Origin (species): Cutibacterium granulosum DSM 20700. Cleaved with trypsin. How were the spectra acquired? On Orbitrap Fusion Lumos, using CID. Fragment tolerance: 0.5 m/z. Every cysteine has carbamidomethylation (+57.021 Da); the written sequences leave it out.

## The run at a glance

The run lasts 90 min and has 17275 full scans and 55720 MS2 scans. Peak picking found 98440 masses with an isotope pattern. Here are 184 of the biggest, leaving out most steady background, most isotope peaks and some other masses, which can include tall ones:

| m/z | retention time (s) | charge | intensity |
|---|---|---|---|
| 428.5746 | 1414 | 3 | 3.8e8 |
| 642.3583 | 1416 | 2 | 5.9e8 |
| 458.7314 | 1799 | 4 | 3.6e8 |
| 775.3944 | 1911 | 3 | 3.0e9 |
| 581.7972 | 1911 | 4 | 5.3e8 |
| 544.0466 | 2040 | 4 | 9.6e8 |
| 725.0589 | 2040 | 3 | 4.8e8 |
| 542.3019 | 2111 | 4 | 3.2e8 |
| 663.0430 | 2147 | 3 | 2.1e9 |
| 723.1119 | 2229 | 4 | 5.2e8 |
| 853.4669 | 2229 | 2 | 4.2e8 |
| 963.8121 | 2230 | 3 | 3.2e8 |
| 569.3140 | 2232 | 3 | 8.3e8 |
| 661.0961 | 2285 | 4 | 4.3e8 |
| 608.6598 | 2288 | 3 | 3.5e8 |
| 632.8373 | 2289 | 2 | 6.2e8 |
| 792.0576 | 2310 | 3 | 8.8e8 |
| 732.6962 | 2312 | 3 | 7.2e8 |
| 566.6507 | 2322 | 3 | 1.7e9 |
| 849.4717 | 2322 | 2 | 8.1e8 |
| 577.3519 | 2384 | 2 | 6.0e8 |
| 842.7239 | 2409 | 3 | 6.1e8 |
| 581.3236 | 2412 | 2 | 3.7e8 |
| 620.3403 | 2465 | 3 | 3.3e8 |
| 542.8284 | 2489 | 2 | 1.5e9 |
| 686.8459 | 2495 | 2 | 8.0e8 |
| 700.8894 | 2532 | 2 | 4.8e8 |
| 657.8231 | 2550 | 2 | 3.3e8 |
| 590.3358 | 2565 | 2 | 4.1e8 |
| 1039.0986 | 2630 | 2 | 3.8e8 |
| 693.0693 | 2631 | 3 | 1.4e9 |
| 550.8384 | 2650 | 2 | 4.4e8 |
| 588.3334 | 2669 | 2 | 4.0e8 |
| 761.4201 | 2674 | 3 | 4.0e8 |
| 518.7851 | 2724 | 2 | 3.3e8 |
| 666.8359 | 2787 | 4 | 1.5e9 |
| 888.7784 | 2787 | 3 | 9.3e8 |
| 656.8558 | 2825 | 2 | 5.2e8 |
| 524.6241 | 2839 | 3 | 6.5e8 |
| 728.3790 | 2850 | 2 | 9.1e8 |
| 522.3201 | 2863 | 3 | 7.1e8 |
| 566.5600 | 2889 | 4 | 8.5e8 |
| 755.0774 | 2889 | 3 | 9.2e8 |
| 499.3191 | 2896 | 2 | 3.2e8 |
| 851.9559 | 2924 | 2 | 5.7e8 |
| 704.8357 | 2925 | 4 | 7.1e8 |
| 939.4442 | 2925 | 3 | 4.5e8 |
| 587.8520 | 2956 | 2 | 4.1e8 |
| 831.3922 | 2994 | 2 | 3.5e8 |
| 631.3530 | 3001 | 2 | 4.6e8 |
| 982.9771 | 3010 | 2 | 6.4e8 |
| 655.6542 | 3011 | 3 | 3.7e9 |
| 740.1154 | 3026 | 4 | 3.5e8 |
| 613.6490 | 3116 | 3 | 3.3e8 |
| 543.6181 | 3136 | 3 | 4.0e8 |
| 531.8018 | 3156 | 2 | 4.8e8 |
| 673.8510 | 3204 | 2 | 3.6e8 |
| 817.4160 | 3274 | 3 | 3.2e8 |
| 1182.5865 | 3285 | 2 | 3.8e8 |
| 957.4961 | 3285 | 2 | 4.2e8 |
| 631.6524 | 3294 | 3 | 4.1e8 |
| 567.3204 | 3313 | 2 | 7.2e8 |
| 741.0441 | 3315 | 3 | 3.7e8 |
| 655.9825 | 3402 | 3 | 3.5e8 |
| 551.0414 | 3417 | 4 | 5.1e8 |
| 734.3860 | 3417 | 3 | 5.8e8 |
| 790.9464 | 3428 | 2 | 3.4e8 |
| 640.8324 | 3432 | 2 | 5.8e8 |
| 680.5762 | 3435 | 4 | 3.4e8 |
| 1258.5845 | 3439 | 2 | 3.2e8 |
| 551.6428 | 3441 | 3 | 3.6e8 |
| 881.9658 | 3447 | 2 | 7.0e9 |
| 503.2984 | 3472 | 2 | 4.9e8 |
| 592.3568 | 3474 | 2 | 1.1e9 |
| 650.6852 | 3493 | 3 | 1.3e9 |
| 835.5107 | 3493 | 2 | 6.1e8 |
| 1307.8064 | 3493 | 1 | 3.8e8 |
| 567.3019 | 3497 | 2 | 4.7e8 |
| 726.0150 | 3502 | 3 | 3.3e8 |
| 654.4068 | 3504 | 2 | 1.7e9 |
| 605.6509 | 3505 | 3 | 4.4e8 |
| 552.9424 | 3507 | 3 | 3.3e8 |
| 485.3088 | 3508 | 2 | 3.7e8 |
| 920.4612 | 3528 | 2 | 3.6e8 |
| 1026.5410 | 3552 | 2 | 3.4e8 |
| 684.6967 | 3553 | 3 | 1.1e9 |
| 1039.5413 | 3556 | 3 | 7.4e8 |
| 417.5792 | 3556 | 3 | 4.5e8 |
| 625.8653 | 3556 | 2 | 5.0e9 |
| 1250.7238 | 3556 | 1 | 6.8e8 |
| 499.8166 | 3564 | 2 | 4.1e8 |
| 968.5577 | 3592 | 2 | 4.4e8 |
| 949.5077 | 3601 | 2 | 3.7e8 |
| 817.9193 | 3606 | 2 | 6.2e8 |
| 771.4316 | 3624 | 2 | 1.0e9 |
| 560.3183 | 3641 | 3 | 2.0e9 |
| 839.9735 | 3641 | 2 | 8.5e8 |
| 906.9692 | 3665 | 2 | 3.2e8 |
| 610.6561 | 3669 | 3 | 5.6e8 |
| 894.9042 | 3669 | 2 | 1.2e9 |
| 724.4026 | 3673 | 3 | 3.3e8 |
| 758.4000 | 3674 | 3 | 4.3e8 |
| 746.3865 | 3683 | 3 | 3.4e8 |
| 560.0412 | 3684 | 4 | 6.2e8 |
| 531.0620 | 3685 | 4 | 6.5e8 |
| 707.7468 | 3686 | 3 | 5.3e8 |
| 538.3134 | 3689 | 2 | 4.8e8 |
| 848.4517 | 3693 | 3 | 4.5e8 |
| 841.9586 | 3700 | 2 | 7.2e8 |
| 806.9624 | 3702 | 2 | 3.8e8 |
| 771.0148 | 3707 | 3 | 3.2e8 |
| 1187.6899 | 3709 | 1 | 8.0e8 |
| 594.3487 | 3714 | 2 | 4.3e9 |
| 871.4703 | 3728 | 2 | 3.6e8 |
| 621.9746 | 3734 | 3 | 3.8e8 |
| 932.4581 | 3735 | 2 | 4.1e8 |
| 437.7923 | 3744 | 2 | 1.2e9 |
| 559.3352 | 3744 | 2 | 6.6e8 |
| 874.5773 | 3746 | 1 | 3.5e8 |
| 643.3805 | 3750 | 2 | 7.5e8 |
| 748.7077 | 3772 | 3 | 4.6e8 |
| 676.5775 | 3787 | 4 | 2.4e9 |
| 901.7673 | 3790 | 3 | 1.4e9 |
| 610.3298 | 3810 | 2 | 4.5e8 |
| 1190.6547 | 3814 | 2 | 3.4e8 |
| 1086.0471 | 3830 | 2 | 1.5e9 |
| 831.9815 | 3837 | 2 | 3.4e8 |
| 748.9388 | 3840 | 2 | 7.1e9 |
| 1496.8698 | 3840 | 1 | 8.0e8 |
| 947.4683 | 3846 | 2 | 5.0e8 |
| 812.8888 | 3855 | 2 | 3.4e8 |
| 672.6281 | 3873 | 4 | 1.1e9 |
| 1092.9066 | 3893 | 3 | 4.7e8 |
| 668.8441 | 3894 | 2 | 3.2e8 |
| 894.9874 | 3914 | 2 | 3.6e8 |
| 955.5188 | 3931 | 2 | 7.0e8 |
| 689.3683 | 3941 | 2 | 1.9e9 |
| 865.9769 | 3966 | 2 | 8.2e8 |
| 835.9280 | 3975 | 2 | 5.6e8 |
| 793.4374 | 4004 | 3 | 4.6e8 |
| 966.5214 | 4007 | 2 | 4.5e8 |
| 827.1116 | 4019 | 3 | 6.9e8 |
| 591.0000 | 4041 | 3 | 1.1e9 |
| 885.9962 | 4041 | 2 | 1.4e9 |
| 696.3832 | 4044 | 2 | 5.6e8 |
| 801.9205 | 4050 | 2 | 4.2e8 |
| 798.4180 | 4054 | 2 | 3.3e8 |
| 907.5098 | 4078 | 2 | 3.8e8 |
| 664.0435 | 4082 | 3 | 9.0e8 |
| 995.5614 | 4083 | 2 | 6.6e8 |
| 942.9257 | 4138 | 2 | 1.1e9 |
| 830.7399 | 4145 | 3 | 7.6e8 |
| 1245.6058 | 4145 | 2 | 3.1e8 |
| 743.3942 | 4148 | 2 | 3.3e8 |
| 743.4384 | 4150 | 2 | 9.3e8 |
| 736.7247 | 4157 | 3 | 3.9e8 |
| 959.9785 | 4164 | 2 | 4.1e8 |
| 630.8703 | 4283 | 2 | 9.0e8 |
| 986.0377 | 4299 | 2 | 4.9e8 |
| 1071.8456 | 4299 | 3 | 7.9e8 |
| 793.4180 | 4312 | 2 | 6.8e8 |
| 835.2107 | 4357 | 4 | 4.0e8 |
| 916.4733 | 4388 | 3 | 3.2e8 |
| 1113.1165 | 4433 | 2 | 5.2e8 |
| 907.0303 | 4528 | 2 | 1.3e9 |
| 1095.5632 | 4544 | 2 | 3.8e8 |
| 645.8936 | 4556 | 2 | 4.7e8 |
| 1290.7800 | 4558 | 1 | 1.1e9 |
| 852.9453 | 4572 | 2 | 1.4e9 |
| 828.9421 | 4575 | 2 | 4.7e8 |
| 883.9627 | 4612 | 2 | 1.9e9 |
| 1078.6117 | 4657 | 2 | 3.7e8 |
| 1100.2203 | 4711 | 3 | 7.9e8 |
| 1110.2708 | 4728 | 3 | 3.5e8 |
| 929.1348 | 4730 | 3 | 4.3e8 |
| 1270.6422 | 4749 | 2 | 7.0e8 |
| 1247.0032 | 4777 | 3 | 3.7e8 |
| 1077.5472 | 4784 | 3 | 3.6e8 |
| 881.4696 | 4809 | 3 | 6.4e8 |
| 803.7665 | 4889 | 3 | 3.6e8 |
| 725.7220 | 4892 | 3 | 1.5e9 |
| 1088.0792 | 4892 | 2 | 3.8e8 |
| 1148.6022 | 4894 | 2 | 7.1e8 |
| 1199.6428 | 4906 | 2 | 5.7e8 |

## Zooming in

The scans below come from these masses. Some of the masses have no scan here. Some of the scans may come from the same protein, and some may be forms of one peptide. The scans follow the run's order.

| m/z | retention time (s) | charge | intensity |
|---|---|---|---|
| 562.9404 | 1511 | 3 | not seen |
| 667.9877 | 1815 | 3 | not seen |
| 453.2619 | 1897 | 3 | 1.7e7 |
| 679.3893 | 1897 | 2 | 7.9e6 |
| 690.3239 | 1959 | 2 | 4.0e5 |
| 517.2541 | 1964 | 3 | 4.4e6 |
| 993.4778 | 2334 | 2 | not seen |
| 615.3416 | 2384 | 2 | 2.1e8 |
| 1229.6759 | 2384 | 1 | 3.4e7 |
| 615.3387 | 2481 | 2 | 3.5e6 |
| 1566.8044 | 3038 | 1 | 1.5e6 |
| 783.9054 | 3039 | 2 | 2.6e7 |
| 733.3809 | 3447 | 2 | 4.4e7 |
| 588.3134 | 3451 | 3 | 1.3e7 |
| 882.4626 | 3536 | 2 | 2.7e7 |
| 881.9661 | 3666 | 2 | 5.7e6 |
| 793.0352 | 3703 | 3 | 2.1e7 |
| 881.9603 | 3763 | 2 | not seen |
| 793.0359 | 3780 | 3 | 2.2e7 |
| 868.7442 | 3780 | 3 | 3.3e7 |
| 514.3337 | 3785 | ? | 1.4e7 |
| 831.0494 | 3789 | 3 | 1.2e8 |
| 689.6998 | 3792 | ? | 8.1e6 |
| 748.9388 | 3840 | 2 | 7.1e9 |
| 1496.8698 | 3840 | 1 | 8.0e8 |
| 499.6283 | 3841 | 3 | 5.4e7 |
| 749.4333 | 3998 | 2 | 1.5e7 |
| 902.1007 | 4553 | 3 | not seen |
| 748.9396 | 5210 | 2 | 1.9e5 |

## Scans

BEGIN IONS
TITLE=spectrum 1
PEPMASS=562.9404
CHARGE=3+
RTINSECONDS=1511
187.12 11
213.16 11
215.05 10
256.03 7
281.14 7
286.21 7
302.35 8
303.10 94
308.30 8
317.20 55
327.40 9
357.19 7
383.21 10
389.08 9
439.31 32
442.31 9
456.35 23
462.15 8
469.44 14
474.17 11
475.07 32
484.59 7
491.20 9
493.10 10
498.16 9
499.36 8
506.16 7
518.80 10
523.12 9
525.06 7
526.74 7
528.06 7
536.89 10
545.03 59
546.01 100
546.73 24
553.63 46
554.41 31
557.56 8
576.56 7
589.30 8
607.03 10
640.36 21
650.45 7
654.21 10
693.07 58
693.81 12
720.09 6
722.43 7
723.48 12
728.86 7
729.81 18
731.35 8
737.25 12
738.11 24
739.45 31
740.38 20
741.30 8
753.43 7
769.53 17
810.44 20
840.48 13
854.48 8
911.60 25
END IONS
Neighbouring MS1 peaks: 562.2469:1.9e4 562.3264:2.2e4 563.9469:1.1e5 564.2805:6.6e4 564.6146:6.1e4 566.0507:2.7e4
Leading candidate: HGIMTTVHAYTGDQR
ID confidence: 0.99
From: Glyceraldehyde-3-phosphate dehydrogenase (H641_06730, U1EWK7)
Identified fragments:
- 303.10: y2
- 693.07: b13++
- 317.20: b9+++
- 439.31: b4 or b8++
- 475.07: b9++ or y4
- 739.45: y6
- 810.44: y7
- 474.17: y8++
- 607.03: b11++
- 308.30: b3
- 286.21: y2-NH3

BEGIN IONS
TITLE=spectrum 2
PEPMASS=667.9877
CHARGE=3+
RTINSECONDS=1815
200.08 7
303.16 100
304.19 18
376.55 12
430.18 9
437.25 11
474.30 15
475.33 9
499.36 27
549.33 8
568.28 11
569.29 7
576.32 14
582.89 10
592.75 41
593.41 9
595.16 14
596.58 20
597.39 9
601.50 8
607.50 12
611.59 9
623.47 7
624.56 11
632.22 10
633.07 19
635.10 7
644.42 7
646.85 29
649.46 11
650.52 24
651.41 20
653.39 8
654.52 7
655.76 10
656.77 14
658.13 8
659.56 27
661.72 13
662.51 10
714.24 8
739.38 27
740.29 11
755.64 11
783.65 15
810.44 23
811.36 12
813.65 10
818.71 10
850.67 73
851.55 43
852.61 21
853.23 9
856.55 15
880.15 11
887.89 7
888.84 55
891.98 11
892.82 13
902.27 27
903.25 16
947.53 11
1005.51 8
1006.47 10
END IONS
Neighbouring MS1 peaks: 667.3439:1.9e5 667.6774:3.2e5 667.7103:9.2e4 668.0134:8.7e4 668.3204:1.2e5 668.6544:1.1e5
Relative to scan 1, this peptide measures about 315.14 Da heavier. Shared peaks include scan 1's y2, y6, y7 and y8++. Moved by the same mass, divided by the ion's charge: that scan's b13++ to 850.67 (b16++ here).
Leading candidate: GIEHGIM[Oxidation]TTVHAYTGDQR
ID confidence: 0.99
From: Glyceraldehyde-3-phosphate dehydrogenase (H641_06730, U1EWK7)
Identified fragments:
- 303.16: y2
- 850.67: b16++
- 739.38: y6
- 810.44: y7
- 783.65: y14++
- 474.30: y8++
- 576.32: y5
- 811.36: y7 isotope
- 607.50: b6
- 437.25: b4
- 740.29: y6 isotope
- 947.53: y8
- 632.22: b12++
- 611.59: y16+++
- 714.24: b13++
- 623.47: b12-H2O++

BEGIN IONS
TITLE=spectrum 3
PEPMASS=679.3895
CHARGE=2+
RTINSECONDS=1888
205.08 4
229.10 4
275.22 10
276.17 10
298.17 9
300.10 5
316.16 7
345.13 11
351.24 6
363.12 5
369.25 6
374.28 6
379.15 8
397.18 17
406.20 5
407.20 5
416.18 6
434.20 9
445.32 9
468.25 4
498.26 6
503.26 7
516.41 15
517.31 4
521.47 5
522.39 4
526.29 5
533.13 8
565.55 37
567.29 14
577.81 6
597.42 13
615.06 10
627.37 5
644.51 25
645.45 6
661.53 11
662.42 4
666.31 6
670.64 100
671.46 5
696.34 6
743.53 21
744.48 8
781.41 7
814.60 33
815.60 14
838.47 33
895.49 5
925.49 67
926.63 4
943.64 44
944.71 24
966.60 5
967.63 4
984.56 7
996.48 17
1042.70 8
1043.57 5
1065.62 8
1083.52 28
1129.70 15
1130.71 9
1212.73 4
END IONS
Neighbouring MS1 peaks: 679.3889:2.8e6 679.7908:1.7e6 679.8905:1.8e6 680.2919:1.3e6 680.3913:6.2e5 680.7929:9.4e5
Leading candidate: EVSVEAVQAAVKK
ID confidence: 0.99
From: Glyceraldehyde-3-phosphate dehydrogenase (H641_06730, U1EWK7)
Identified fragments:
- 670.64: precursor-H2O++
- 943.64: y9
- 565.55: y11++
- 814.60: y8
- 1083.52: b11
- 644.51: y6
- 944.71: y9 isotope
- 743.53: y7
- 397.18: b4-H2O
- 516.41: y5
- 1129.70: y11
- 815.60: y8 isotope
- 597.42: b6-H2O or b12-H2O++
- 275.22: y2
- 615.06: y12++
- 1130.71: y11 isotope
- 298.17: b3-H2O
- 445.32: y4
- 744.48: y7 isotope
- 1042.70: y10
- 1065.62: b11-H2O
- 316.16: b3
- 984.56: b10
- 645.45: y6 isotope
- 696.34: b7-H2O
- 374.28: y3
- 1043.57: y10 isotope
- 895.49: b9-H2O
- 526.29: b5-H2O
- 627.37: y6-NH3
- 966.60: b10-H2O
- 229.10: b2
- 517.31: y5 isotope

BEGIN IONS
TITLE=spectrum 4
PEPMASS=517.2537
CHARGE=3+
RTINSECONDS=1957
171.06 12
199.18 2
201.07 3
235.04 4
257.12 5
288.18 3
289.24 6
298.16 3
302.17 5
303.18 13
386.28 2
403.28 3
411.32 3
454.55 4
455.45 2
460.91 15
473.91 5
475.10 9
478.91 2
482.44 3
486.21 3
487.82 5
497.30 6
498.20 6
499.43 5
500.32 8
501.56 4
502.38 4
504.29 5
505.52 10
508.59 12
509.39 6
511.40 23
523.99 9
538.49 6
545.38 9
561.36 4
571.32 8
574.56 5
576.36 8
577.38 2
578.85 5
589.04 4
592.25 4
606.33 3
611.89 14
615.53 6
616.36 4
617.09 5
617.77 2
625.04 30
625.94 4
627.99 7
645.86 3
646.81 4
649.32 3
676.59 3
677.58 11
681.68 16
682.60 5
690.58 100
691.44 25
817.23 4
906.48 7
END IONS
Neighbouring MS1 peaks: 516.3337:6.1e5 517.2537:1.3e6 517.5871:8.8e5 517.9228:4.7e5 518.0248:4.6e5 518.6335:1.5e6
Compared with scan 2, the neutral mass is about 452.20 Da lighter. The peaks in common include scan 2's y2 and y5. Shifted by that mass, divided by the ion's charge: that scan's b13++ to 487.82 (b9++ here), y16+++ to 460.91 (y12+++ here).
Leading candidate: GIMTTVHAYTGDQR
ID confidence: 0.99
From: Glyceraldehyde-3-phosphate dehydrogenase (H641_06730, U1EWK7)
Identified fragments:
- 690.58: y12++
- 625.04: y11++
- 511.40: precursor-H2O+++
- 460.91: y12+++
- 303.18: y2
- 171.06: b2
- 475.10: y4
- 523.99: y9++
- 576.36: y5
- 487.82: b9++
- 302.17: b3
- 504.29: b5
- 486.21: b5-H2O
- 403.28: b4
- 577.38: y5 isotope

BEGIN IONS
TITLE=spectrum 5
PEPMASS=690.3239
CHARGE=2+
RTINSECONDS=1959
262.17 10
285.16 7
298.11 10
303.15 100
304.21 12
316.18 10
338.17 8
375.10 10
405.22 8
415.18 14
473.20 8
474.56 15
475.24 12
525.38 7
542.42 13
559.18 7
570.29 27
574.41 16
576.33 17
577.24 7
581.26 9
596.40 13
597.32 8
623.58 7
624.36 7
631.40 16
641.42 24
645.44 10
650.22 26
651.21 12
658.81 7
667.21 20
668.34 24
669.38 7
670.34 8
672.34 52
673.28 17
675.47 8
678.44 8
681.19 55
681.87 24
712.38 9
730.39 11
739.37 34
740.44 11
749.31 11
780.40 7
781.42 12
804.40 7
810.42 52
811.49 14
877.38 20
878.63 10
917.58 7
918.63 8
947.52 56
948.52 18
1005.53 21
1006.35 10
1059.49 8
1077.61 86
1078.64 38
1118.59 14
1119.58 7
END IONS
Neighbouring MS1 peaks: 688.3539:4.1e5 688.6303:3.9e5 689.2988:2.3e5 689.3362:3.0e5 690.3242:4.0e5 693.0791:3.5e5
Relative to scan 4, this peptide measures about 170.11 Da lighter. The peaks in common include that scan's y2, y4 and y5.
Leading candidate: MTTVHAYTGDQR
ID confidence: 0.99
From: Glyceraldehyde-3-phosphate dehydrogenase (H641_06730, U1EWK7)
Identified fragments:
- 303.15: y2
- 1077.61: b10
- 947.52: y8
- 681.19: precursor-H2O++
- 810.42: y7
- 1078.64: b10 isotope
- 739.37: y6
- 570.29: b5
- 641.42: b6
- 948.52: y8 isotope
- 576.33: y5
- 574.41: y10++
- 474.56: y8++
- 415.18: b4-H2O
- 811.49: y7 isotope
- 475.24: y4
- 740.44: y6 isotope
- 316.18: b3-H2O
- 405.22: a4
- 1059.49: b10-H2O
- 285.16: y2-H2O
- 577.24: y5 isotope
- 624.36: b6-NH3
- 804.40: b7

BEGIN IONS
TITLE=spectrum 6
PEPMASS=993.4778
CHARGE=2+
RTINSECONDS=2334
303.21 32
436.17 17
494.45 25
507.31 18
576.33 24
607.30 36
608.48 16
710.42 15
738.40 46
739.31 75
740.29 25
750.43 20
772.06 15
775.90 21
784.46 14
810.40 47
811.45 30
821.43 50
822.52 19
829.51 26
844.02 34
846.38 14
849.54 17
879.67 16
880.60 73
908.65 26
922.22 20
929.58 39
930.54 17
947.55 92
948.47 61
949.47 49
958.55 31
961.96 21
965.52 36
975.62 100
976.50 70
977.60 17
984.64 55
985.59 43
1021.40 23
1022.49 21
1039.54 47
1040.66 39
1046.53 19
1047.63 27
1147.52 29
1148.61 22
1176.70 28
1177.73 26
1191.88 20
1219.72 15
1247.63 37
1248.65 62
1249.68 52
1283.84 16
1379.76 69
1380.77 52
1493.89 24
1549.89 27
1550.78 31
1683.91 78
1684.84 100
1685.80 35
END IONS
Against scan 2, the neutral mass is about 16.00 Da lighter. Recurring here: that scan's b6, y2, y5, y6, y7 and y8.
Leading candidate: GIEHGIMTTVHAYTGDQR
ID confidence: 0.99
From: Glyceraldehyde-3-phosphate dehydrogenase (H641_06730, U1EWK7)
Identified fragments:
- 1684.84: b16 isotope
- 947.55: y8
- 1683.91: b16
- 739.31: y6
- 1379.76: y12
- 1248.65: y11
- 948.47: y8 isotope
- 984.64: precursor-H2O++
- 1249.68: y11 isotope
- 1380.77: y12 isotope
- 821.43: b8-H2O
- 810.40: y7
- 1039.54: b10
- 738.40: b7
- 1040.66: b10 isotope
- 1247.63: b12
- 607.30: b6
- 844.02: y15++
- 303.21: y2
- 1550.78: b15-H2O
- 811.45: y7 isotope
- 1147.52: y10
- 1176.70: b11
- 1549.89: y14
- 908.65: y16++
- 1177.73: b11 isotope
- 494.45: b5
- 740.29: y6 isotope
- 576.33: y5
- 1148.61: y10 isotope
- 1046.53: y9
- 822.52: b8-H2O isotope
- 608.48: b6 isotope
- 710.42: a7

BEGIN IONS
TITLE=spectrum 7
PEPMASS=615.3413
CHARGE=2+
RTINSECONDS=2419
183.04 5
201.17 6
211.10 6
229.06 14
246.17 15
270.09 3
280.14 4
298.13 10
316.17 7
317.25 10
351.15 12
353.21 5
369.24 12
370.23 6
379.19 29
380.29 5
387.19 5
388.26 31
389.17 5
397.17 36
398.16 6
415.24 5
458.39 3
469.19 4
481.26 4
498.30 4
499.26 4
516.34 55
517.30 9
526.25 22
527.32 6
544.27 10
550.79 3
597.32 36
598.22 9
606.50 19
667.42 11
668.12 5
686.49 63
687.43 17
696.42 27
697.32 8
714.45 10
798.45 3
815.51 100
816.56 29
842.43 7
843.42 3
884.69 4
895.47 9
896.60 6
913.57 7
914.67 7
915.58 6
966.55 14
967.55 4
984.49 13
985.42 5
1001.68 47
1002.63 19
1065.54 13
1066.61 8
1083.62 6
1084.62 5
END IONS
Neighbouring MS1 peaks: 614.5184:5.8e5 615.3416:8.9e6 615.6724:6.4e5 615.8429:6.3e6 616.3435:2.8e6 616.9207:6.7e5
Relative to scan 3, this peptide measures about 128.10 Da lighter. The peaks in common include that scan's b2, b3 and b10. Moved by the same mass: scan 3's y3 to 246.17 (y2 here), y4 to 317.25 (y3 here), y5 to 388.26 (y4 here), y6 to 516.34 (y5 here), y8 to 686.49 (y7 here).
Leading candidate: EVSVEAVQAAVK
ID confidence: 0.99
From: Glyceraldehyde-3-phosphate dehydrogenase (H641_06730, U1EWK7)
Identified fragments:
- 815.51: y8
- 686.49: y7
- 516.34: y5
- 1001.68: y10
- 397.17: b4-H2O
- 597.32: b6-H2O
- 388.26: y4
- 816.56: y8 isotope
- 696.42: b7-H2O
- 526.25: b5-H2O
- 1002.63: y10 isotope
- 606.50: precursor-H2O++
- 687.43: y7 isotope
- 246.17: y2
- 966.55: b10-H2O
- 229.06: b2
- 1065.54: b11-H2O
- 984.49: b10
- 544.27: b5
- 298.13: b3-H2O
- 714.45: b7
- 317.25: y3
- 598.22: b6-H2O isotope
- 517.30: y5 isotope
- 895.47: b9-H2O
- 697.32: b7-H2O isotope
- 914.67: y9
- 913.57: b9
- 842.43: b8
- 316.17: b3
- 201.17: a2
- 398.16: b4-H2O isotope
- 211.10: b2-H2O
- 527.32: b5-H2O isotope
- 415.24: b4
- 387.19: a4
- 389.17: y4 isotope
- 985.42: b10 isotope
- 499.26: y5-NH3
- 498.30: y5-H2O
- 798.45: y8-NH3
- 843.42: b8 isotope
- 550.79: y11++

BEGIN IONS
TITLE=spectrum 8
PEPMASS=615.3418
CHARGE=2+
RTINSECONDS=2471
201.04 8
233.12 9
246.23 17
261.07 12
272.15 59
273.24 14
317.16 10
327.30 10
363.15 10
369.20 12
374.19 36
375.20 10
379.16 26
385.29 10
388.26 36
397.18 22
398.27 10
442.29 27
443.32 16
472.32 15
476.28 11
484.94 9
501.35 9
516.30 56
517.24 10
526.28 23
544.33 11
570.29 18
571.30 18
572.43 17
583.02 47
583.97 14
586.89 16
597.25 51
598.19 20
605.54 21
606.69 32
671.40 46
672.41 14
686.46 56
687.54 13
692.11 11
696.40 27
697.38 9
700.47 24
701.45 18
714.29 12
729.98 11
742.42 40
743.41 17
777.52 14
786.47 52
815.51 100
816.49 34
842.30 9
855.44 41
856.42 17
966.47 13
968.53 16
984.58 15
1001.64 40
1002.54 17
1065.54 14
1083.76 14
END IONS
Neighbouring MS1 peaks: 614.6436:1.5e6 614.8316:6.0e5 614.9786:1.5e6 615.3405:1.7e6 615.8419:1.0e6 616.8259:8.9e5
The same precursor as scan 7. The peaks in common include that scan's b7, y2, y3, y4, y5, y7, y8 and y10.
Leading candidate: EVSVEAVQAAVK
ID confidence: 0.99
From: Glyceraldehyde-3-phosphate dehydrogenase (H641_06730, U1EWK7)
Identified fragments:
- 815.51: y8
- 686.46: y7
- 516.30: y5
- 1001.64: y10
- 388.26: y4
- 816.49: y8 isotope
- 606.69: precursor-H2O++
- 696.40: b7-H2O
- 526.28: b5-H2O
- 397.18: b4-H2O
- 246.23: y2
- 1002.54: y10 isotope
- 984.58: b10 or y10-NH3
- 1065.54: b11-H2O
- 966.47: b10-H2O
- 687.54: y7 isotope
- 714.29: b7
- 544.33: b5
- 517.24: y5 isotope
- 317.16: y3
- 697.38: b7-H2O isotope
- 501.35: y10++

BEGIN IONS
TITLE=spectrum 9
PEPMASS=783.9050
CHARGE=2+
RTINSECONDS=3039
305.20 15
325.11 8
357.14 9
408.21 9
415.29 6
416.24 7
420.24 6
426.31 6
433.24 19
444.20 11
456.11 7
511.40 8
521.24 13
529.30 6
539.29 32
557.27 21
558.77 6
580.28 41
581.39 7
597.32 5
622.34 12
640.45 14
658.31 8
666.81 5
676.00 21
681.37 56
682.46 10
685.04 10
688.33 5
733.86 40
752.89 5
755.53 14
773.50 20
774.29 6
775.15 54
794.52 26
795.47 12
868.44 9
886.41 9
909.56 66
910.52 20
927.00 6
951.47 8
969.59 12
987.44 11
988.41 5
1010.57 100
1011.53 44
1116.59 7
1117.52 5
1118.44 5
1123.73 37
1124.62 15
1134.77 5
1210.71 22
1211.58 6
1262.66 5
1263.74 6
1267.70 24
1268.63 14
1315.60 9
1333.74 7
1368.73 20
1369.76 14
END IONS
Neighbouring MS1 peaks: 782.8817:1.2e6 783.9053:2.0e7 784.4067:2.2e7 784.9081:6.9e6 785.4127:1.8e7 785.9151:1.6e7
Leading candidate: TPTGSLTDLTFQASK
ID confidence: 0.99
From: Glyceraldehyde-3-phosphate dehydrogenase (H641_06730, U1EWK7)
Identified fragments:
- 1010.57: y9
- 909.56: y8
- 681.37: y6
- 775.15: precursor-H2O++
- 1011.53: y9 isotope
- 580.28: y5
- 733.86: y14++
- 1123.73: y10
- 539.29: b6-H2O
- 794.52: y7
- 1267.70: y12
- 1210.71: y11
- 557.27: b6
- 676.00: y13-H2O++
- 773.50: b8
- 1368.73: y13
- 910.52: y8 isotope
- 433.24: y4
- 1124.62: y10 isotope
- 305.20: y3
- 1369.76: y13 isotope
- 1268.63: y12 isotope
- 640.45: b7-H2O
- 795.47: y7 isotope
- 969.59: b10-H2O
- 987.44: b10
- 444.20: b5
- 685.04: y13++
- 682.46: y6 isotope
- 1315.60: b13-H2O
- 868.44: b9-H2O
- 886.41: b9
- 357.14: b4
- 658.31: b7
- 1333.74: b13
- 1116.59: b11-H2O
- 581.39: y5 isotope
- 426.31: b5-H2O
- 1211.58: y11 isotope
- 415.29: y4-H2O
- 529.30: a6
- 1134.77: b11
- 1262.66: b12
- 988.41: b10 isotope
- 1117.52: b11-H2O isotope

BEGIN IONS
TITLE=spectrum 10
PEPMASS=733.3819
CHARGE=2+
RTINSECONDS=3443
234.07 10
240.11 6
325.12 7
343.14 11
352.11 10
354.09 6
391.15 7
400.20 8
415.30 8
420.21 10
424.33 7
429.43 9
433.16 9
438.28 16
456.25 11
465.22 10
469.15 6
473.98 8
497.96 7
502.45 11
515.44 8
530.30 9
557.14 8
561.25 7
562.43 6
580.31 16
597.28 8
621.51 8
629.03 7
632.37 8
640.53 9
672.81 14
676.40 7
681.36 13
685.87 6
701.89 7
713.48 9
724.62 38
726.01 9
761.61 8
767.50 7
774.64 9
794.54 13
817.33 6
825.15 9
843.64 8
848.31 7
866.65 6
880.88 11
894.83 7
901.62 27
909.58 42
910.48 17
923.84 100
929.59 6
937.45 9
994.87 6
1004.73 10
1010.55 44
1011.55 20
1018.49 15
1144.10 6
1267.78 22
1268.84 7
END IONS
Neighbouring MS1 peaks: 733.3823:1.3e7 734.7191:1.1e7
Compared with scan 9, the neutral mass is about 101.05 Da lighter. Recurring here: scan 9's y4, y5, y6, y7, y8, y9 and y12. Moved by the same mass: scan 9's b5 to 343.14 (b4 here), b6 to 456.25 (b5 here), b7 to 557.14 (b6 here).
Leading candidate: PTGSLTDLTFQASK
ID confidence: 0.99
From: Glyceraldehyde-3-phosphate dehydrogenase (H641_06730, U1EWK7)
Identified fragments:
- 1010.55: y9
- 909.58: y8
- 724.62: precursor-H2O++
- 1267.78: y12
- 1011.55: y9 isotope
- 910.48: y8 isotope
- 438.28: b5-H2O
- 580.31: y5
- 794.54: y7
- 681.36: y6
- 456.25: b5
- 343.14: b4
- 234.07: y2
- 433.16: y4
- 415.30: y4-H2O
- 557.14: b6
- 767.50: b8-H2O
- 325.12: b4-H2O
- 1268.84: y12 isotope

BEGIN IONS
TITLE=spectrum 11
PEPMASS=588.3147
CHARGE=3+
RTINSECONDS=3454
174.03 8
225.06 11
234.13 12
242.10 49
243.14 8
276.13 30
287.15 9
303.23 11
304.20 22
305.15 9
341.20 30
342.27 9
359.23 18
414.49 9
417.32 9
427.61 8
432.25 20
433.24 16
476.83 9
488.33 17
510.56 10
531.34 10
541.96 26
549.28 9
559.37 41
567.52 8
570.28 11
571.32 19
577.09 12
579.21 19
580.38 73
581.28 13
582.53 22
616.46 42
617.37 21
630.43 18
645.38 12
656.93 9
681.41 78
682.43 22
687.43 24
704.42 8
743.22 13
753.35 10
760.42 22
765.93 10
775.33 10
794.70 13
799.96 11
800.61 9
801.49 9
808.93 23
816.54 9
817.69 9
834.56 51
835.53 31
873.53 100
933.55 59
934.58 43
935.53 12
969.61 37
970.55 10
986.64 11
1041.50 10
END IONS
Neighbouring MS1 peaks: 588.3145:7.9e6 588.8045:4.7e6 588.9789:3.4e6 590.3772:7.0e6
Relative to scan 9, the neutral mass is about 196.13 Da heavier. Shared peaks include that scan's y5 and y6. Moved by the same mass: that scan's b6 to 753.35 (b8 here), b8 to 969.61 (b10 here).
Leading candidate: VPTPTGSLTDLTFQASK
ID confidence: 0.90
From: Glyceraldehyde-3-phosphate dehydrogenase (H641_06730, U1EWK7)
Identified fragments:
- 681.41: y6
- 580.38: y5
- 969.61: b10
- 341.20: y6++
- 541.96: b11++
- 808.93: b16++
- 682.43: y6 isotope
- 582.53: precursor-H2O+++
- 581.28: y5 isotope
- 234.13: y2
- 970.55: b10 isotope
- 753.35: b8
- 287.15: y3-H2O

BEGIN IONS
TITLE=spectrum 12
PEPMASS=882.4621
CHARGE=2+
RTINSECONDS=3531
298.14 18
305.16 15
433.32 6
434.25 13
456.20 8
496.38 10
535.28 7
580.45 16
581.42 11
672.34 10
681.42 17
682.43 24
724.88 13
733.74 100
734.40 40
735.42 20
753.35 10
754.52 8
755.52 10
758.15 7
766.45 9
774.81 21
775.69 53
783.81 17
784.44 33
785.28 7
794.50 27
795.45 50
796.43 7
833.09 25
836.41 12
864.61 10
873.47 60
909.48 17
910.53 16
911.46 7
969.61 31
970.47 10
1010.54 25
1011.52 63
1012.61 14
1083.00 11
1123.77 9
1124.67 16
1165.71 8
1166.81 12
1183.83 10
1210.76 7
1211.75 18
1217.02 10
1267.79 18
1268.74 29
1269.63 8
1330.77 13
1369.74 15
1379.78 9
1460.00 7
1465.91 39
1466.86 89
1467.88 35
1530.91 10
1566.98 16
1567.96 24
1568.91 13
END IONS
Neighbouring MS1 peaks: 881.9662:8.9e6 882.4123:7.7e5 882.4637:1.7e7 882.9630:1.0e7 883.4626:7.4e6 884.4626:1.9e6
Compared with scan 9, this peptide measures about 197.11 Da heavier. The peaks in common include scan 9's y3 and y14++. Moved by the same mass: that scan's b12 to 1460.00 (b14 here), b13 to 1530.91 (b15 here).
Leading candidate: VPTPTGSLTDLTFQ[Deamidated]ASK
ID confidence: 0.98
From: Glyceraldehyde-3-phosphate dehydrogenase (H641_06730, U1EWK7)
Identified fragments:
- 733.74: y14++
- 1466.86: y14
- 1011.52: y9
- 873.47: precursor-H2O++
- 775.69: y15-H2O++
- 795.45: y7
- 1467.88: y14 isotope
- 784.44: y15++
- 969.61: b10
- 1268.74: y12
- 833.09: y16++
- 1567.96: y15
- 682.43: y6
- 1211.75: y11
- 298.14: b3
- 910.53: y8
- 1124.67: y10
- 1369.74: y13
- 305.16: y3
- 1012.61: y9 isotope
- 1568.91: y15 isotope
- 434.25: y4
- 1330.77: b13
- 581.42: y5
- 1530.91: b15
- 1183.83: b12
- 496.38: b5
- 970.47: b10 isotope
- 1269.63: y12 isotope
- 456.20: y8++
- 1165.71: b12-H2O
- 1460.00: b14
- 911.46: y8 isotope
- 796.43: y7 isotope
- 535.28: b6-H2O

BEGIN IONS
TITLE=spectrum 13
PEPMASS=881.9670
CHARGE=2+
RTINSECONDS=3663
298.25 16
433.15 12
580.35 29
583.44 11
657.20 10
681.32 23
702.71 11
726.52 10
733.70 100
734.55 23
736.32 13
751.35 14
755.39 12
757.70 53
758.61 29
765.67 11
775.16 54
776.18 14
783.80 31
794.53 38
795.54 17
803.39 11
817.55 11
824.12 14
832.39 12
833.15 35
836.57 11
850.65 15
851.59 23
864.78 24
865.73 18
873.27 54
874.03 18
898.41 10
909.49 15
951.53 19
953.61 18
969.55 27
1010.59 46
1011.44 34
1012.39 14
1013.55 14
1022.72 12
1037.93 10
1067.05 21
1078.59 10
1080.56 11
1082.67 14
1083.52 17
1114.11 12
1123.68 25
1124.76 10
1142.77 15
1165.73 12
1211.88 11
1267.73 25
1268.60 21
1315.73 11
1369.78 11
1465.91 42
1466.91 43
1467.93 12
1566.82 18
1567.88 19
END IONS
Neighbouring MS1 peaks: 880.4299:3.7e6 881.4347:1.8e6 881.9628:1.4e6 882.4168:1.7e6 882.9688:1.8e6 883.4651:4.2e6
The same neutral mass as scan 11, in a different charge state, but 3 min later. Recurring here: that scan's b10, y5 and y6.
Leading candidate: VPTPTGSLTDLTFQASK
ID confidence: 0.99
From: Glyceraldehyde-3-phosphate dehydrogenase (H641_06730, U1EWK7)
Identified fragments:
- 733.70: y14++
- 775.16: y15-H2O++
- 873.27: precursor-H2O++
- 1010.59: y9
- 1466.91: y14 isotope
- 1465.91: y14
- 794.53: y7
- 1011.44: y9 isotope
- 783.80: y15++
- 580.35: y5
- 969.55: b10
- 1267.73: y12
- 1123.68: y10
- 681.32: y6
- 1268.60: y12 isotope
- 1567.88: y15 isotope
- 951.53: b10-H2O
- 1566.82: y15
- 795.54: y7 isotope
- 298.25: b3
- 909.49: y8
- 1082.67: b11
- 1165.73: b12-H2O
- 836.57: b9-H2O
- 1124.76: y10 isotope

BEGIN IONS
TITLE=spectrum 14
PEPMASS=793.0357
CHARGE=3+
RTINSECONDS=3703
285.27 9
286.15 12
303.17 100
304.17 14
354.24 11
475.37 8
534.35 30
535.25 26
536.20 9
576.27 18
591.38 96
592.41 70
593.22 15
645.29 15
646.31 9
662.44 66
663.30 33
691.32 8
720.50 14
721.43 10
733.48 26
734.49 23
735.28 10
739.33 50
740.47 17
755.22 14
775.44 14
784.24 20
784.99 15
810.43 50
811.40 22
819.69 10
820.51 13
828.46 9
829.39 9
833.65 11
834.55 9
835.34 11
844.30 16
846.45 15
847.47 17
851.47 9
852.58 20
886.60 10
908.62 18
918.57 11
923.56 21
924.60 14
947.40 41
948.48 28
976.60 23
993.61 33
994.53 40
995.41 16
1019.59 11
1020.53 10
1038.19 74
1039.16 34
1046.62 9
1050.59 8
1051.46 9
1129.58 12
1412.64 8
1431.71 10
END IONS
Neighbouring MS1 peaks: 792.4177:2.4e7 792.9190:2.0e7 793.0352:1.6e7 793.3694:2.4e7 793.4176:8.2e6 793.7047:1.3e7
Relative to scan 6, the neutral mass is about 391.14 Da heavier. The peaks in common include scan 6's y2, y5, y6, y7, y8, y9, y15++ and y16++.
Leading candidate: DEFGIEHGIMTTVHAYTGDQR
ID confidence: 0.99
From: Glyceraldehyde-3-phosphate dehydrogenase (H641_06730, U1EWK7)
Identified fragments:
- 303.17: y2
- 1038.19: b19++
- 739.33: y6
- 810.43: y7
- 947.40: y8
- 993.61: y18++
- 948.48: y8 isotope
- 811.40: y7 isotope
- 784.24: b14++
- 576.27: y5
- 908.62: y16++
- 740.47: y6 isotope
- 844.30: y15++
- 775.44: y14++ or b14-H2O++
- 286.15: y2-NH3
- 1129.58: b10 or y10-H2O
- 828.46: b7
- 1046.62: y9
- 1412.64: b13-H2O
- 691.32: b6

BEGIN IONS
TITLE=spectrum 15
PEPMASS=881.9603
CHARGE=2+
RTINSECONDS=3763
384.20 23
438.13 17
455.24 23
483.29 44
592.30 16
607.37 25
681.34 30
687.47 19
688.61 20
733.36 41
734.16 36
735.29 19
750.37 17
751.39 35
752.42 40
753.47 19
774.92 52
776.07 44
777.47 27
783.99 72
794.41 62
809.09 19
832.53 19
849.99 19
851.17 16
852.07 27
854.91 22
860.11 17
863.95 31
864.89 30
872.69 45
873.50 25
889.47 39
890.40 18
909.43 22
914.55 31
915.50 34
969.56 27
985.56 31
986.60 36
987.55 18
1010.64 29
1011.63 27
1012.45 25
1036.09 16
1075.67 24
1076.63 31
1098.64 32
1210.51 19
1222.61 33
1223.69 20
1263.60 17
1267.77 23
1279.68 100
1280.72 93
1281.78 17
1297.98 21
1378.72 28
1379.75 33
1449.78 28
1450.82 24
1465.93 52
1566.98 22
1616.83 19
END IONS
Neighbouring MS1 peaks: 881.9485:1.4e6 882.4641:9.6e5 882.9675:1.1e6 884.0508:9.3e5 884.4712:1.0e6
The same precursor as scan 13, but 2 min later. Recurring here: scan 13's y7, y8, y9, y12, y14, y14++, y15 and y15++.
Leading candidate: VPTPTGSLTDLTFQASK
ID confidence: 0.90
From: Glyceraldehyde-3-phosphate dehydrogenase (H641_06730, U1EWK7)
Identified fragments:
- 783.99: y15++
- 794.41: y7
- 1465.93: y14
- 872.69: precursor-H2O++
- 733.36: y14++
- 681.34: y6
- 1010.64: y9
- 969.56: b10
- 777.47: y7-NH3
- 455.24: y8++
- 1267.77: y12
- 1566.98: y15
- 909.43: y8
- 832.53: y16++
- 1210.51: y11
- 1616.83: b16

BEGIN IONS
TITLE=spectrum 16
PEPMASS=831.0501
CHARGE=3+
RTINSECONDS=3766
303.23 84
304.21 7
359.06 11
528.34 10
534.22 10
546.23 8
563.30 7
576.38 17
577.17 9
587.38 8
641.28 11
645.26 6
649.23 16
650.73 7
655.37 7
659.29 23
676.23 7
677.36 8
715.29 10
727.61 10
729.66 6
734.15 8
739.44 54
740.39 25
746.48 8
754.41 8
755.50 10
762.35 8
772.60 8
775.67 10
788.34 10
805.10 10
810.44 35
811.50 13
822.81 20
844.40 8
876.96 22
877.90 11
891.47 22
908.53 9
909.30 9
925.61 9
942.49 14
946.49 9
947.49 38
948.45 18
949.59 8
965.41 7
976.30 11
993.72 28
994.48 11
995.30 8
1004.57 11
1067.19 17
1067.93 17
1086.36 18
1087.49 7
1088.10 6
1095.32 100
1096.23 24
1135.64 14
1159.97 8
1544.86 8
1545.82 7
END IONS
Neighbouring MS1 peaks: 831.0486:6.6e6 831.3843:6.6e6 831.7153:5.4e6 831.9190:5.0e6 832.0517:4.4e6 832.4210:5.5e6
Against scan 14, the neutral mass is about 114.04 Da heavier. The peaks in common include that scan's y2, y5, y6, y7, y8, y15++, y16++ and y18++. Shifted by that mass, divided by the ion's charge: that scan's b7 to 942.49 (b8 here), b19++ to 1095.32 (b20++ here).
Leading candidate: NDEFGIEHGIMTTVHAYTGDQR
ID confidence: 0.99
From: Glyceraldehyde-3-phosphate dehydrogenase (H641_06730, U1EWK7)
Identified fragments:
- 1095.32: b20++
- 303.23: y2
- 739.44: y6
- 947.49: y8
- 810.44: y7
- 993.72: y18++
- 740.39: y6 isotope
- 659.29: b6-NH3
- 876.96: b16++
- 948.45: y8 isotope
- 1067.19: y19++
- 576.38: y5
- 942.49: b8
- 811.50: y7 isotope
- 359.06: b3
- 788.34: b7-NH3
- 775.67: y14++
- 908.53: y16++
- 1544.86: b14
- 546.23: b5-NH3
- 844.40: y15++
- 563.30: b5
- 676.23: b6
- 1545.82: b14 isotope

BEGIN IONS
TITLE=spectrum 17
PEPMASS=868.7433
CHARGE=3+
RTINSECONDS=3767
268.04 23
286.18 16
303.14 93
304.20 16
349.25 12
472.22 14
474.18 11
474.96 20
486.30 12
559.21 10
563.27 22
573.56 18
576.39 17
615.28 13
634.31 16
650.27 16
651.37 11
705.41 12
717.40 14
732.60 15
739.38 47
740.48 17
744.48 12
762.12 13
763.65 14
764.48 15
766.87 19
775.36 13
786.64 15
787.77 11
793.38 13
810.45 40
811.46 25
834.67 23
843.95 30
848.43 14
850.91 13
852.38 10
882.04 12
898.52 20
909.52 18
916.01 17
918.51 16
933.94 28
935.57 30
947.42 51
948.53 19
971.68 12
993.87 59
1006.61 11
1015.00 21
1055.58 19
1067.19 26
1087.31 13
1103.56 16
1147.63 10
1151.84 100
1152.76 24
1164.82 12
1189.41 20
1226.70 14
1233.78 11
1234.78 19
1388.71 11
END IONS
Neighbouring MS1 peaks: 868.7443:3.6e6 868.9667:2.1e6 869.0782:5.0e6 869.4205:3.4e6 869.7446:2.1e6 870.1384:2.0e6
Against scan 16, the neutral mass is about 113.08 Da heavier. The peaks in common include scan 16's y5, y6, y7, y8, y14++, y15++, y18++ and y19++. Shifted by that mass, divided by the ion's charge: that scan's b3 to 472.22 (b4 here), b8 to 1055.58 (b9 here), b16++ to 933.94 (b17++ here), b20++ to 1151.84 (b21++ here).
Leading candidate: LNDEFGIEHGIMTTVHAYTGDQR
ID confidence: 0.99
From: Glyceraldehyde-3-phosphate dehydrogenase (H641_06730, U1EWK7)
Identified fragments:
- 1151.84: b21++
- 303.14: y2
- 993.87: y18++
- 947.42: y8
- 739.38: y6
- 810.45: y7
- 843.95: y15++
- 933.94: b17++
- 1067.19: y19++
- 811.46: y7 isotope
- 563.27: y15+++
- 1015.00: b18++
- 1189.41: y21++
- 948.53: y8 isotope
- 1055.58: b9
- 576.39: y5
- 740.48: y6 isotope
- 918.51: b8
- 286.18: y2-NH3
- 472.22: b4
- 775.36: y14++
- 793.38: y7-NH3 or y21+++
- 1147.63: y10
- 559.21: y5-NH3

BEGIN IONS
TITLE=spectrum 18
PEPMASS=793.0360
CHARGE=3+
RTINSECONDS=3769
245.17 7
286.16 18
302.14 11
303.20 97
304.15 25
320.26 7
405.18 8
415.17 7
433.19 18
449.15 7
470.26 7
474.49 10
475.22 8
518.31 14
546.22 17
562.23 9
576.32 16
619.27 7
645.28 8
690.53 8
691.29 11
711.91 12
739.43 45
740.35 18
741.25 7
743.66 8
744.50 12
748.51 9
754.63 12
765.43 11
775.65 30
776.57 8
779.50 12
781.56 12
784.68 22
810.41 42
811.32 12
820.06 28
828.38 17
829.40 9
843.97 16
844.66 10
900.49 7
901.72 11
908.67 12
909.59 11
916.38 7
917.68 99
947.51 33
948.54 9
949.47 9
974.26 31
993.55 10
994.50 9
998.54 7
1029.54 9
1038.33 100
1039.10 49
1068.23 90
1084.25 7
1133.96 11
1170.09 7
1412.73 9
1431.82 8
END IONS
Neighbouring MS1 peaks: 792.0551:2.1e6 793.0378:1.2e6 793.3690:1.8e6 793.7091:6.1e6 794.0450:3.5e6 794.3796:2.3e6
Same precursor as scan 14. The peaks in common include scan 14's y2, y5, y6, y7, y8, y15++, y16++ and y18++.
Leading candidate: DEFGIEHGIMTTVHAYTGDQR
ID confidence: 0.99
From: Glyceraldehyde-3-phosphate dehydrogenase (H641_06730, U1EWK7)
Identified fragments:
- 1038.33: b19++
- 303.20: y2
- 739.43: y6
- 810.41: y7
- 947.51: y8
- 775.65: y14++ or b14-H2O++
- 820.06: b15++
- 784.68: b14++
- 286.16: y2-NH3
- 740.35: y6 isotope
- 828.38: b7
- 576.32: y5
- 843.97: y15++
- 908.67: y16++
- 811.32: y7 isotope
- 711.91: y19+++
- 901.72: b16++
- 691.29: b6
- 993.55: y18++
- 474.49: y8++
- 562.23: b5
- 829.40: b7 isotope
- 1412.73: b13-H2O
- 948.54: y8 isotope
- 475.22: y4
- 690.53: y12++
- 415.17: b7++
- 449.15: b4
- 998.54: b9
- 245.17: b2

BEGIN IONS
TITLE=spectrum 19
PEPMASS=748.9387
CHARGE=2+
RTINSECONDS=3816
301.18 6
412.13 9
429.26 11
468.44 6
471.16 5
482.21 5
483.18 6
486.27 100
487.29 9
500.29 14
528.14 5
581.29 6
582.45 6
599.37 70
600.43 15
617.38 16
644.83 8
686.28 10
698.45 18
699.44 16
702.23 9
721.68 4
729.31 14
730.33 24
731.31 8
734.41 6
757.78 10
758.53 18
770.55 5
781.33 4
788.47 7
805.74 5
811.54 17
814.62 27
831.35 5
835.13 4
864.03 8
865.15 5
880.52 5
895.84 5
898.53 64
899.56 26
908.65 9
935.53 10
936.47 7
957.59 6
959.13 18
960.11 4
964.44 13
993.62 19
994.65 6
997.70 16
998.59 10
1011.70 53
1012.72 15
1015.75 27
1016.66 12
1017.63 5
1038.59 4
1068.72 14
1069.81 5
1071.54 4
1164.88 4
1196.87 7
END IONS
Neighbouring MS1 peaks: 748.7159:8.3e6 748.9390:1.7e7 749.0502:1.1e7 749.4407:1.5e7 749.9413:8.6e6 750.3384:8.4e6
Leading candidate: TGAAQAVSLVLPELK
ID confidence: 0.99
From: Glyceraldehyde-3-phosphate dehydrogenase (H641_06730, U1EWK7)
Identified fragments:
- 486.27: y4
- 599.37: y5 or b7
- 898.53: y8 or b10
- 1011.70: b11
- 993.62: b11-H2O
- 698.45: y6
- 811.54: y7
- 997.70: y9
- 1012.72: b11 isotope
- 1068.72: y10
- 500.29: b6
- 429.26: b5
- 686.28: b8
- 998.59: y9 isotope
- 487.29: y4 isotope
- 412.13: b5-NH3
- 1196.87: y11
- 301.18: b4
- 581.29: b7-H2O
- 483.18: b6-NH3
- 1069.81: y10 isotope
- 482.21: b6-H2O

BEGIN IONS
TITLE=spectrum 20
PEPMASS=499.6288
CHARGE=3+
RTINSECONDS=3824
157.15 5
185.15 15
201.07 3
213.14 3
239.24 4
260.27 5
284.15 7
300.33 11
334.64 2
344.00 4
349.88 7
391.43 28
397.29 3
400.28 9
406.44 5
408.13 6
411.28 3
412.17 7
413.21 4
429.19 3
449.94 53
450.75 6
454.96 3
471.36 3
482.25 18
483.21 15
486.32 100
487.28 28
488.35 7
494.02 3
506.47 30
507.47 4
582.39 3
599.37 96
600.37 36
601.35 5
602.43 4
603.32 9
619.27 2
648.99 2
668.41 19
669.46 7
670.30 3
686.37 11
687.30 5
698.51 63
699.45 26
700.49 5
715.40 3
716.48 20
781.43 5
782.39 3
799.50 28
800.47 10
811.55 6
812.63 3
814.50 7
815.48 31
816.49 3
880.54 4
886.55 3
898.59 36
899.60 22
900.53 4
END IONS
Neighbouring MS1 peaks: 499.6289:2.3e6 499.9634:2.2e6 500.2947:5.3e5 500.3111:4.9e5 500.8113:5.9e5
The same neutral mass as scan 19, in a different charge state and at about the same time. The peaks in common include scan 19's b5, b8, y4, y6 and y7.
Leading candidate: TGAAQAVSLVLPELK
ID confidence: 0.99
From: Glyceraldehyde-3-phosphate dehydrogenase (H641_06730, U1EWK7)
Identified fragments:
- 486.32: y4
- 599.37: y5 or b7
- 698.51: y6
- 449.94: y8++ or b10++
- 898.59: y8
- 506.47: b11++
- 391.43: b9-H2O++
- 487.28: y4 isotope
- 799.50: b9
- 699.45: y6 isotope
- 899.60: y8 isotope
- 668.41: b8-H2O
- 482.25: b6-H2O
- 300.33: b7++ or y5++
- 686.37: b8
- 800.47: b9 isotope
- 400.28: b9++
- 669.46: b8-H2O isotope
- 811.55: y7
- 406.44: y7++
- 687.30: b8 isotope
- 781.43: b9-H2O
- 260.27: y2
- 782.39: b9-H2O isotope
- 812.63: y7 isotope
- 429.19: b5
- 411.28: b5-H2O

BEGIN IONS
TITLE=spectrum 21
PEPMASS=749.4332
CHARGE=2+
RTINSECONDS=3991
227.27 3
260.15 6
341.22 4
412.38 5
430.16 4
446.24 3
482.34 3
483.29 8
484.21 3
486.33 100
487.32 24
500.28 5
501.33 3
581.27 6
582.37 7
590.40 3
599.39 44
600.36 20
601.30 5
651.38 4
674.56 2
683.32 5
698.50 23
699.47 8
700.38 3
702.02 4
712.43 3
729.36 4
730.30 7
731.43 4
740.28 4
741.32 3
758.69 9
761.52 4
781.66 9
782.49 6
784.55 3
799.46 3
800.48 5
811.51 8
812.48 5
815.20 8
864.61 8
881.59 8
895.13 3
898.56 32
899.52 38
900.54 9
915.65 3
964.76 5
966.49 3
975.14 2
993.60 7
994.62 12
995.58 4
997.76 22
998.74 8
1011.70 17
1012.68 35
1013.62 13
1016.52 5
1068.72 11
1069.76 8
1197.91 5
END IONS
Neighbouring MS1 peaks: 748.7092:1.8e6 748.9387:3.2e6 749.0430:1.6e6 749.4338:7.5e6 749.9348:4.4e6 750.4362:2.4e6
Relative to scan 20, this peptide measures about 0.99 Da heavier. Recurring here: scan 20's y2, y4, y6, y7 and y8.
Leading candidate: TGAAQ[Deamidated]AVSLVLPELK
ID confidence: 0.98
From: Glyceraldehyde-3-phosphate dehydrogenase (H641_06730, U1EWK7)
Identified fragments:
- 486.33: y4
- 599.39: y5
- 899.52: b10
- 1012.68: b11
- 898.56: y8
- 487.32: y4 isotope
- 698.50: y6
- 997.76: y9
- 600.36: b7
- 1013.62: b11 isotope
- 994.62: b11-H2O
- 1068.72: y10
- 900.54: b10 isotope
- 881.59: y8-NH3 or b10-H2O
- 811.51: y7
- 483.29: b6-H2O
- 1069.76: y10 isotope
- 998.74: y9 isotope
- 699.47: y6 isotope
- 260.15: y2
- 800.48: b9
- 812.48: y7 isotope
- 601.30: b7 isotope
- 430.16: b5

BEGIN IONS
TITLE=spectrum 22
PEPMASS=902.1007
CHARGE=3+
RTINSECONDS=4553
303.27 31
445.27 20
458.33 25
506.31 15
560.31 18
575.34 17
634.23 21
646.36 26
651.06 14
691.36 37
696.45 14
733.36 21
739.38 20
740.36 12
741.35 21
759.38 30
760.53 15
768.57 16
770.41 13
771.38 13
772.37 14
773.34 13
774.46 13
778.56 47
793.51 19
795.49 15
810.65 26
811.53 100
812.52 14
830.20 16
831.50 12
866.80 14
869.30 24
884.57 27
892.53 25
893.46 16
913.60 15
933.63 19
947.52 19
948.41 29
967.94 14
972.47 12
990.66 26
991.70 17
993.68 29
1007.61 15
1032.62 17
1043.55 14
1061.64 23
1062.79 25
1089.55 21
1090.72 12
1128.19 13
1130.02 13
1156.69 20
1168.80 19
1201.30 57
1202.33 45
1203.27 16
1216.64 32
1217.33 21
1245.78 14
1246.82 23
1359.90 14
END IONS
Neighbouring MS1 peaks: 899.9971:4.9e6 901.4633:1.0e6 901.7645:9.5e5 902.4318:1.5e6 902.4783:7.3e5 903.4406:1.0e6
Leading candidate: unassigned

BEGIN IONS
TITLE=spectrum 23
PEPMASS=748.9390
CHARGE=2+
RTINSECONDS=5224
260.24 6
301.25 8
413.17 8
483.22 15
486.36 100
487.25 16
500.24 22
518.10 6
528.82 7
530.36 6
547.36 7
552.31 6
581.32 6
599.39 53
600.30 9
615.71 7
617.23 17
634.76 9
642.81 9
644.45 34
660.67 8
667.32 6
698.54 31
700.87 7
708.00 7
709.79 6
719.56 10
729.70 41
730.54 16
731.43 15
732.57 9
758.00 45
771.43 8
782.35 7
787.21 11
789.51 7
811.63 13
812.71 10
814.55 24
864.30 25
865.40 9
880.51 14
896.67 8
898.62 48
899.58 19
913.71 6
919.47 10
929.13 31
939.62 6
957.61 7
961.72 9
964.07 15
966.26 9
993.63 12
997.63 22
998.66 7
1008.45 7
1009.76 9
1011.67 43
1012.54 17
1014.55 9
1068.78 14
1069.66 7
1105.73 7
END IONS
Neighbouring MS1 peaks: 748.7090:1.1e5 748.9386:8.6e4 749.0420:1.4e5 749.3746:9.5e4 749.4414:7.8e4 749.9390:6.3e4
The same precursor as scan 19, but 23 min later. Recurring here: that scan's b4, b6, b11, y4, y6, y7, y9 and y10.
Leading candidate: TGAAQAVSLVLPELK
ID confidence: 0.99
From: Glyceraldehyde-3-phosphate dehydrogenase (H641_06730, U1EWK7)
Identified fragments:
- 486.36: y4
- 599.39: b7 or y5
- 898.62: y8
- 1011.67: b11
- 698.54: y6
- 500.24: b6
- 997.63: y9
- 899.58: y8 isotope
- 1012.54: b11 isotope
- 487.25: y4 isotope
- 483.22: b6-NH3
- 880.51: b10-H2O
- 1068.78: y10
- 811.63: y7
- 993.63: b11-H2O
- 301.25: b4
- 771.43: a9
- 998.66: y9 isotope
- 1069.66: y10 isotope
- 260.24: y2

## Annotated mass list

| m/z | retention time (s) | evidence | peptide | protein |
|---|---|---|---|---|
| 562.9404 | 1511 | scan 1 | HGIMTTVHAYTGDQR | Glyceraldehyde-3-phosphate dehydrogenase (U1EWK7) |
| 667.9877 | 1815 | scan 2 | GIEHGIM[Oxidation]TTVHAYTGDQR | Glyceraldehyde-3-phosphate dehydrogenase (U1EWK7) |
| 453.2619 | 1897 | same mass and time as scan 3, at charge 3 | EVSVEAVQAAVKK | Glyceraldehyde-3-phosphate dehydrogenase (U1EWK7) |
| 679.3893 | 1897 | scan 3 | EVSVEAVQAAVKK | Glyceraldehyde-3-phosphate dehydrogenase (U1EWK7) |
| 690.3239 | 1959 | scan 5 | MTTVHAYTGDQR | Glyceraldehyde-3-phosphate dehydrogenase (U1EWK7) |
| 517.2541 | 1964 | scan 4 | GIMTTVHAYTGDQR | Glyceraldehyde-3-phosphate dehydrogenase (U1EWK7) |
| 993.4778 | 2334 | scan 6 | GIEHGIMTTVHAYTGDQR | Glyceraldehyde-3-phosphate dehydrogenase (U1EWK7) |
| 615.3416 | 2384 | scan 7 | EVSVEAVQAAVK | Glyceraldehyde-3-phosphate dehydrogenase (U1EWK7) |
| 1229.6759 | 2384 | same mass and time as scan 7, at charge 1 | EVSVEAVQAAVK | Glyceraldehyde-3-phosphate dehydrogenase (U1EWK7) |
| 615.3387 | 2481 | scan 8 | EVSVEAVQAAVK | Glyceraldehyde-3-phosphate dehydrogenase (U1EWK7) |
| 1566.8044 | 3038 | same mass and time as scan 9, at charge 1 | TPTGSLTDLTFQASK | Glyceraldehyde-3-phosphate dehydrogenase (U1EWK7) |
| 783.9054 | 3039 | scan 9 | TPTGSLTDLTFQASK | Glyceraldehyde-3-phosphate dehydrogenase (U1EWK7) |
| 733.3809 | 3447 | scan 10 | PTGSLTDLTFQASK | Glyceraldehyde-3-phosphate dehydrogenase (U1EWK7) |
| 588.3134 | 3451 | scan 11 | VPTPTGSLTDLTFQASK | Glyceraldehyde-3-phosphate dehydrogenase (U1EWK7) |
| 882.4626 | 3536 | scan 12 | VPTPTGSLTDLTFQ[Deamidated]ASK | Glyceraldehyde-3-phosphate dehydrogenase (U1EWK7) |
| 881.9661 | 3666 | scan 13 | VPTPTGSLTDLTFQASK | Glyceraldehyde-3-phosphate dehydrogenase (U1EWK7) |
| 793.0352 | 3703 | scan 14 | DEFGIEHGIMTTVHAYTGDQR | Glyceraldehyde-3-phosphate dehydrogenase (U1EWK7) |
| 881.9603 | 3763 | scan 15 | VPTPTGSLTDLTFQASK | Glyceraldehyde-3-phosphate dehydrogenase (U1EWK7) |
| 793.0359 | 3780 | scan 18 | DEFGIEHGIMTTVHAYTGDQR | Glyceraldehyde-3-phosphate dehydrogenase (U1EWK7) |
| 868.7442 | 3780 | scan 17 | LNDEFGIEHGIMTTVHAYTGDQR | Glyceraldehyde-3-phosphate dehydrogenase (U1EWK7) |
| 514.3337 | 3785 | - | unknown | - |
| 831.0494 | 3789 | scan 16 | NDEFGIEHGIMTTVHAYTGDQR | Glyceraldehyde-3-phosphate dehydrogenase (U1EWK7) |
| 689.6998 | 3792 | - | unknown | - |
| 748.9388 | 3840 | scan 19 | TGAAQAVSLVLPELK | Glyceraldehyde-3-phosphate dehydrogenase (U1EWK7) |
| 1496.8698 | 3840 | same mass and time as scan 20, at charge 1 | TGAAQAVSLVLPELK | Glyceraldehyde-3-phosphate dehydrogenase (U1EWK7) |
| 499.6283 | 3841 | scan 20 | TGAAQAVSLVLPELK | Glyceraldehyde-3-phosphate dehydrogenase (U1EWK7) |
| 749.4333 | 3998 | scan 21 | TGAAQ[Deamidated]AVSLVLPELK | Glyceraldehyde-3-phosphate dehydrogenase (U1EWK7) |
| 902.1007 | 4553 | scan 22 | unknown | - |
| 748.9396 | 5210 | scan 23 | TGAAQAVSLVLPELK | Glyceraldehyde-3-phosphate dehydrogenase (U1EWK7) |

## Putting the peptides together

- Scans 1, 2, 3, 4, 5, 6, 7, 8, 9, 10, 11, 12, 13, 14, 15, 16, 17, 18, 19, 20, 21 and 23: 13 peptides of Glyceraldehyde-3-phosphate dehydrogenase (H641_06730, U1EWK7). These scans cover residues 165-187, 211-225 and 235-264 of its 335 residues.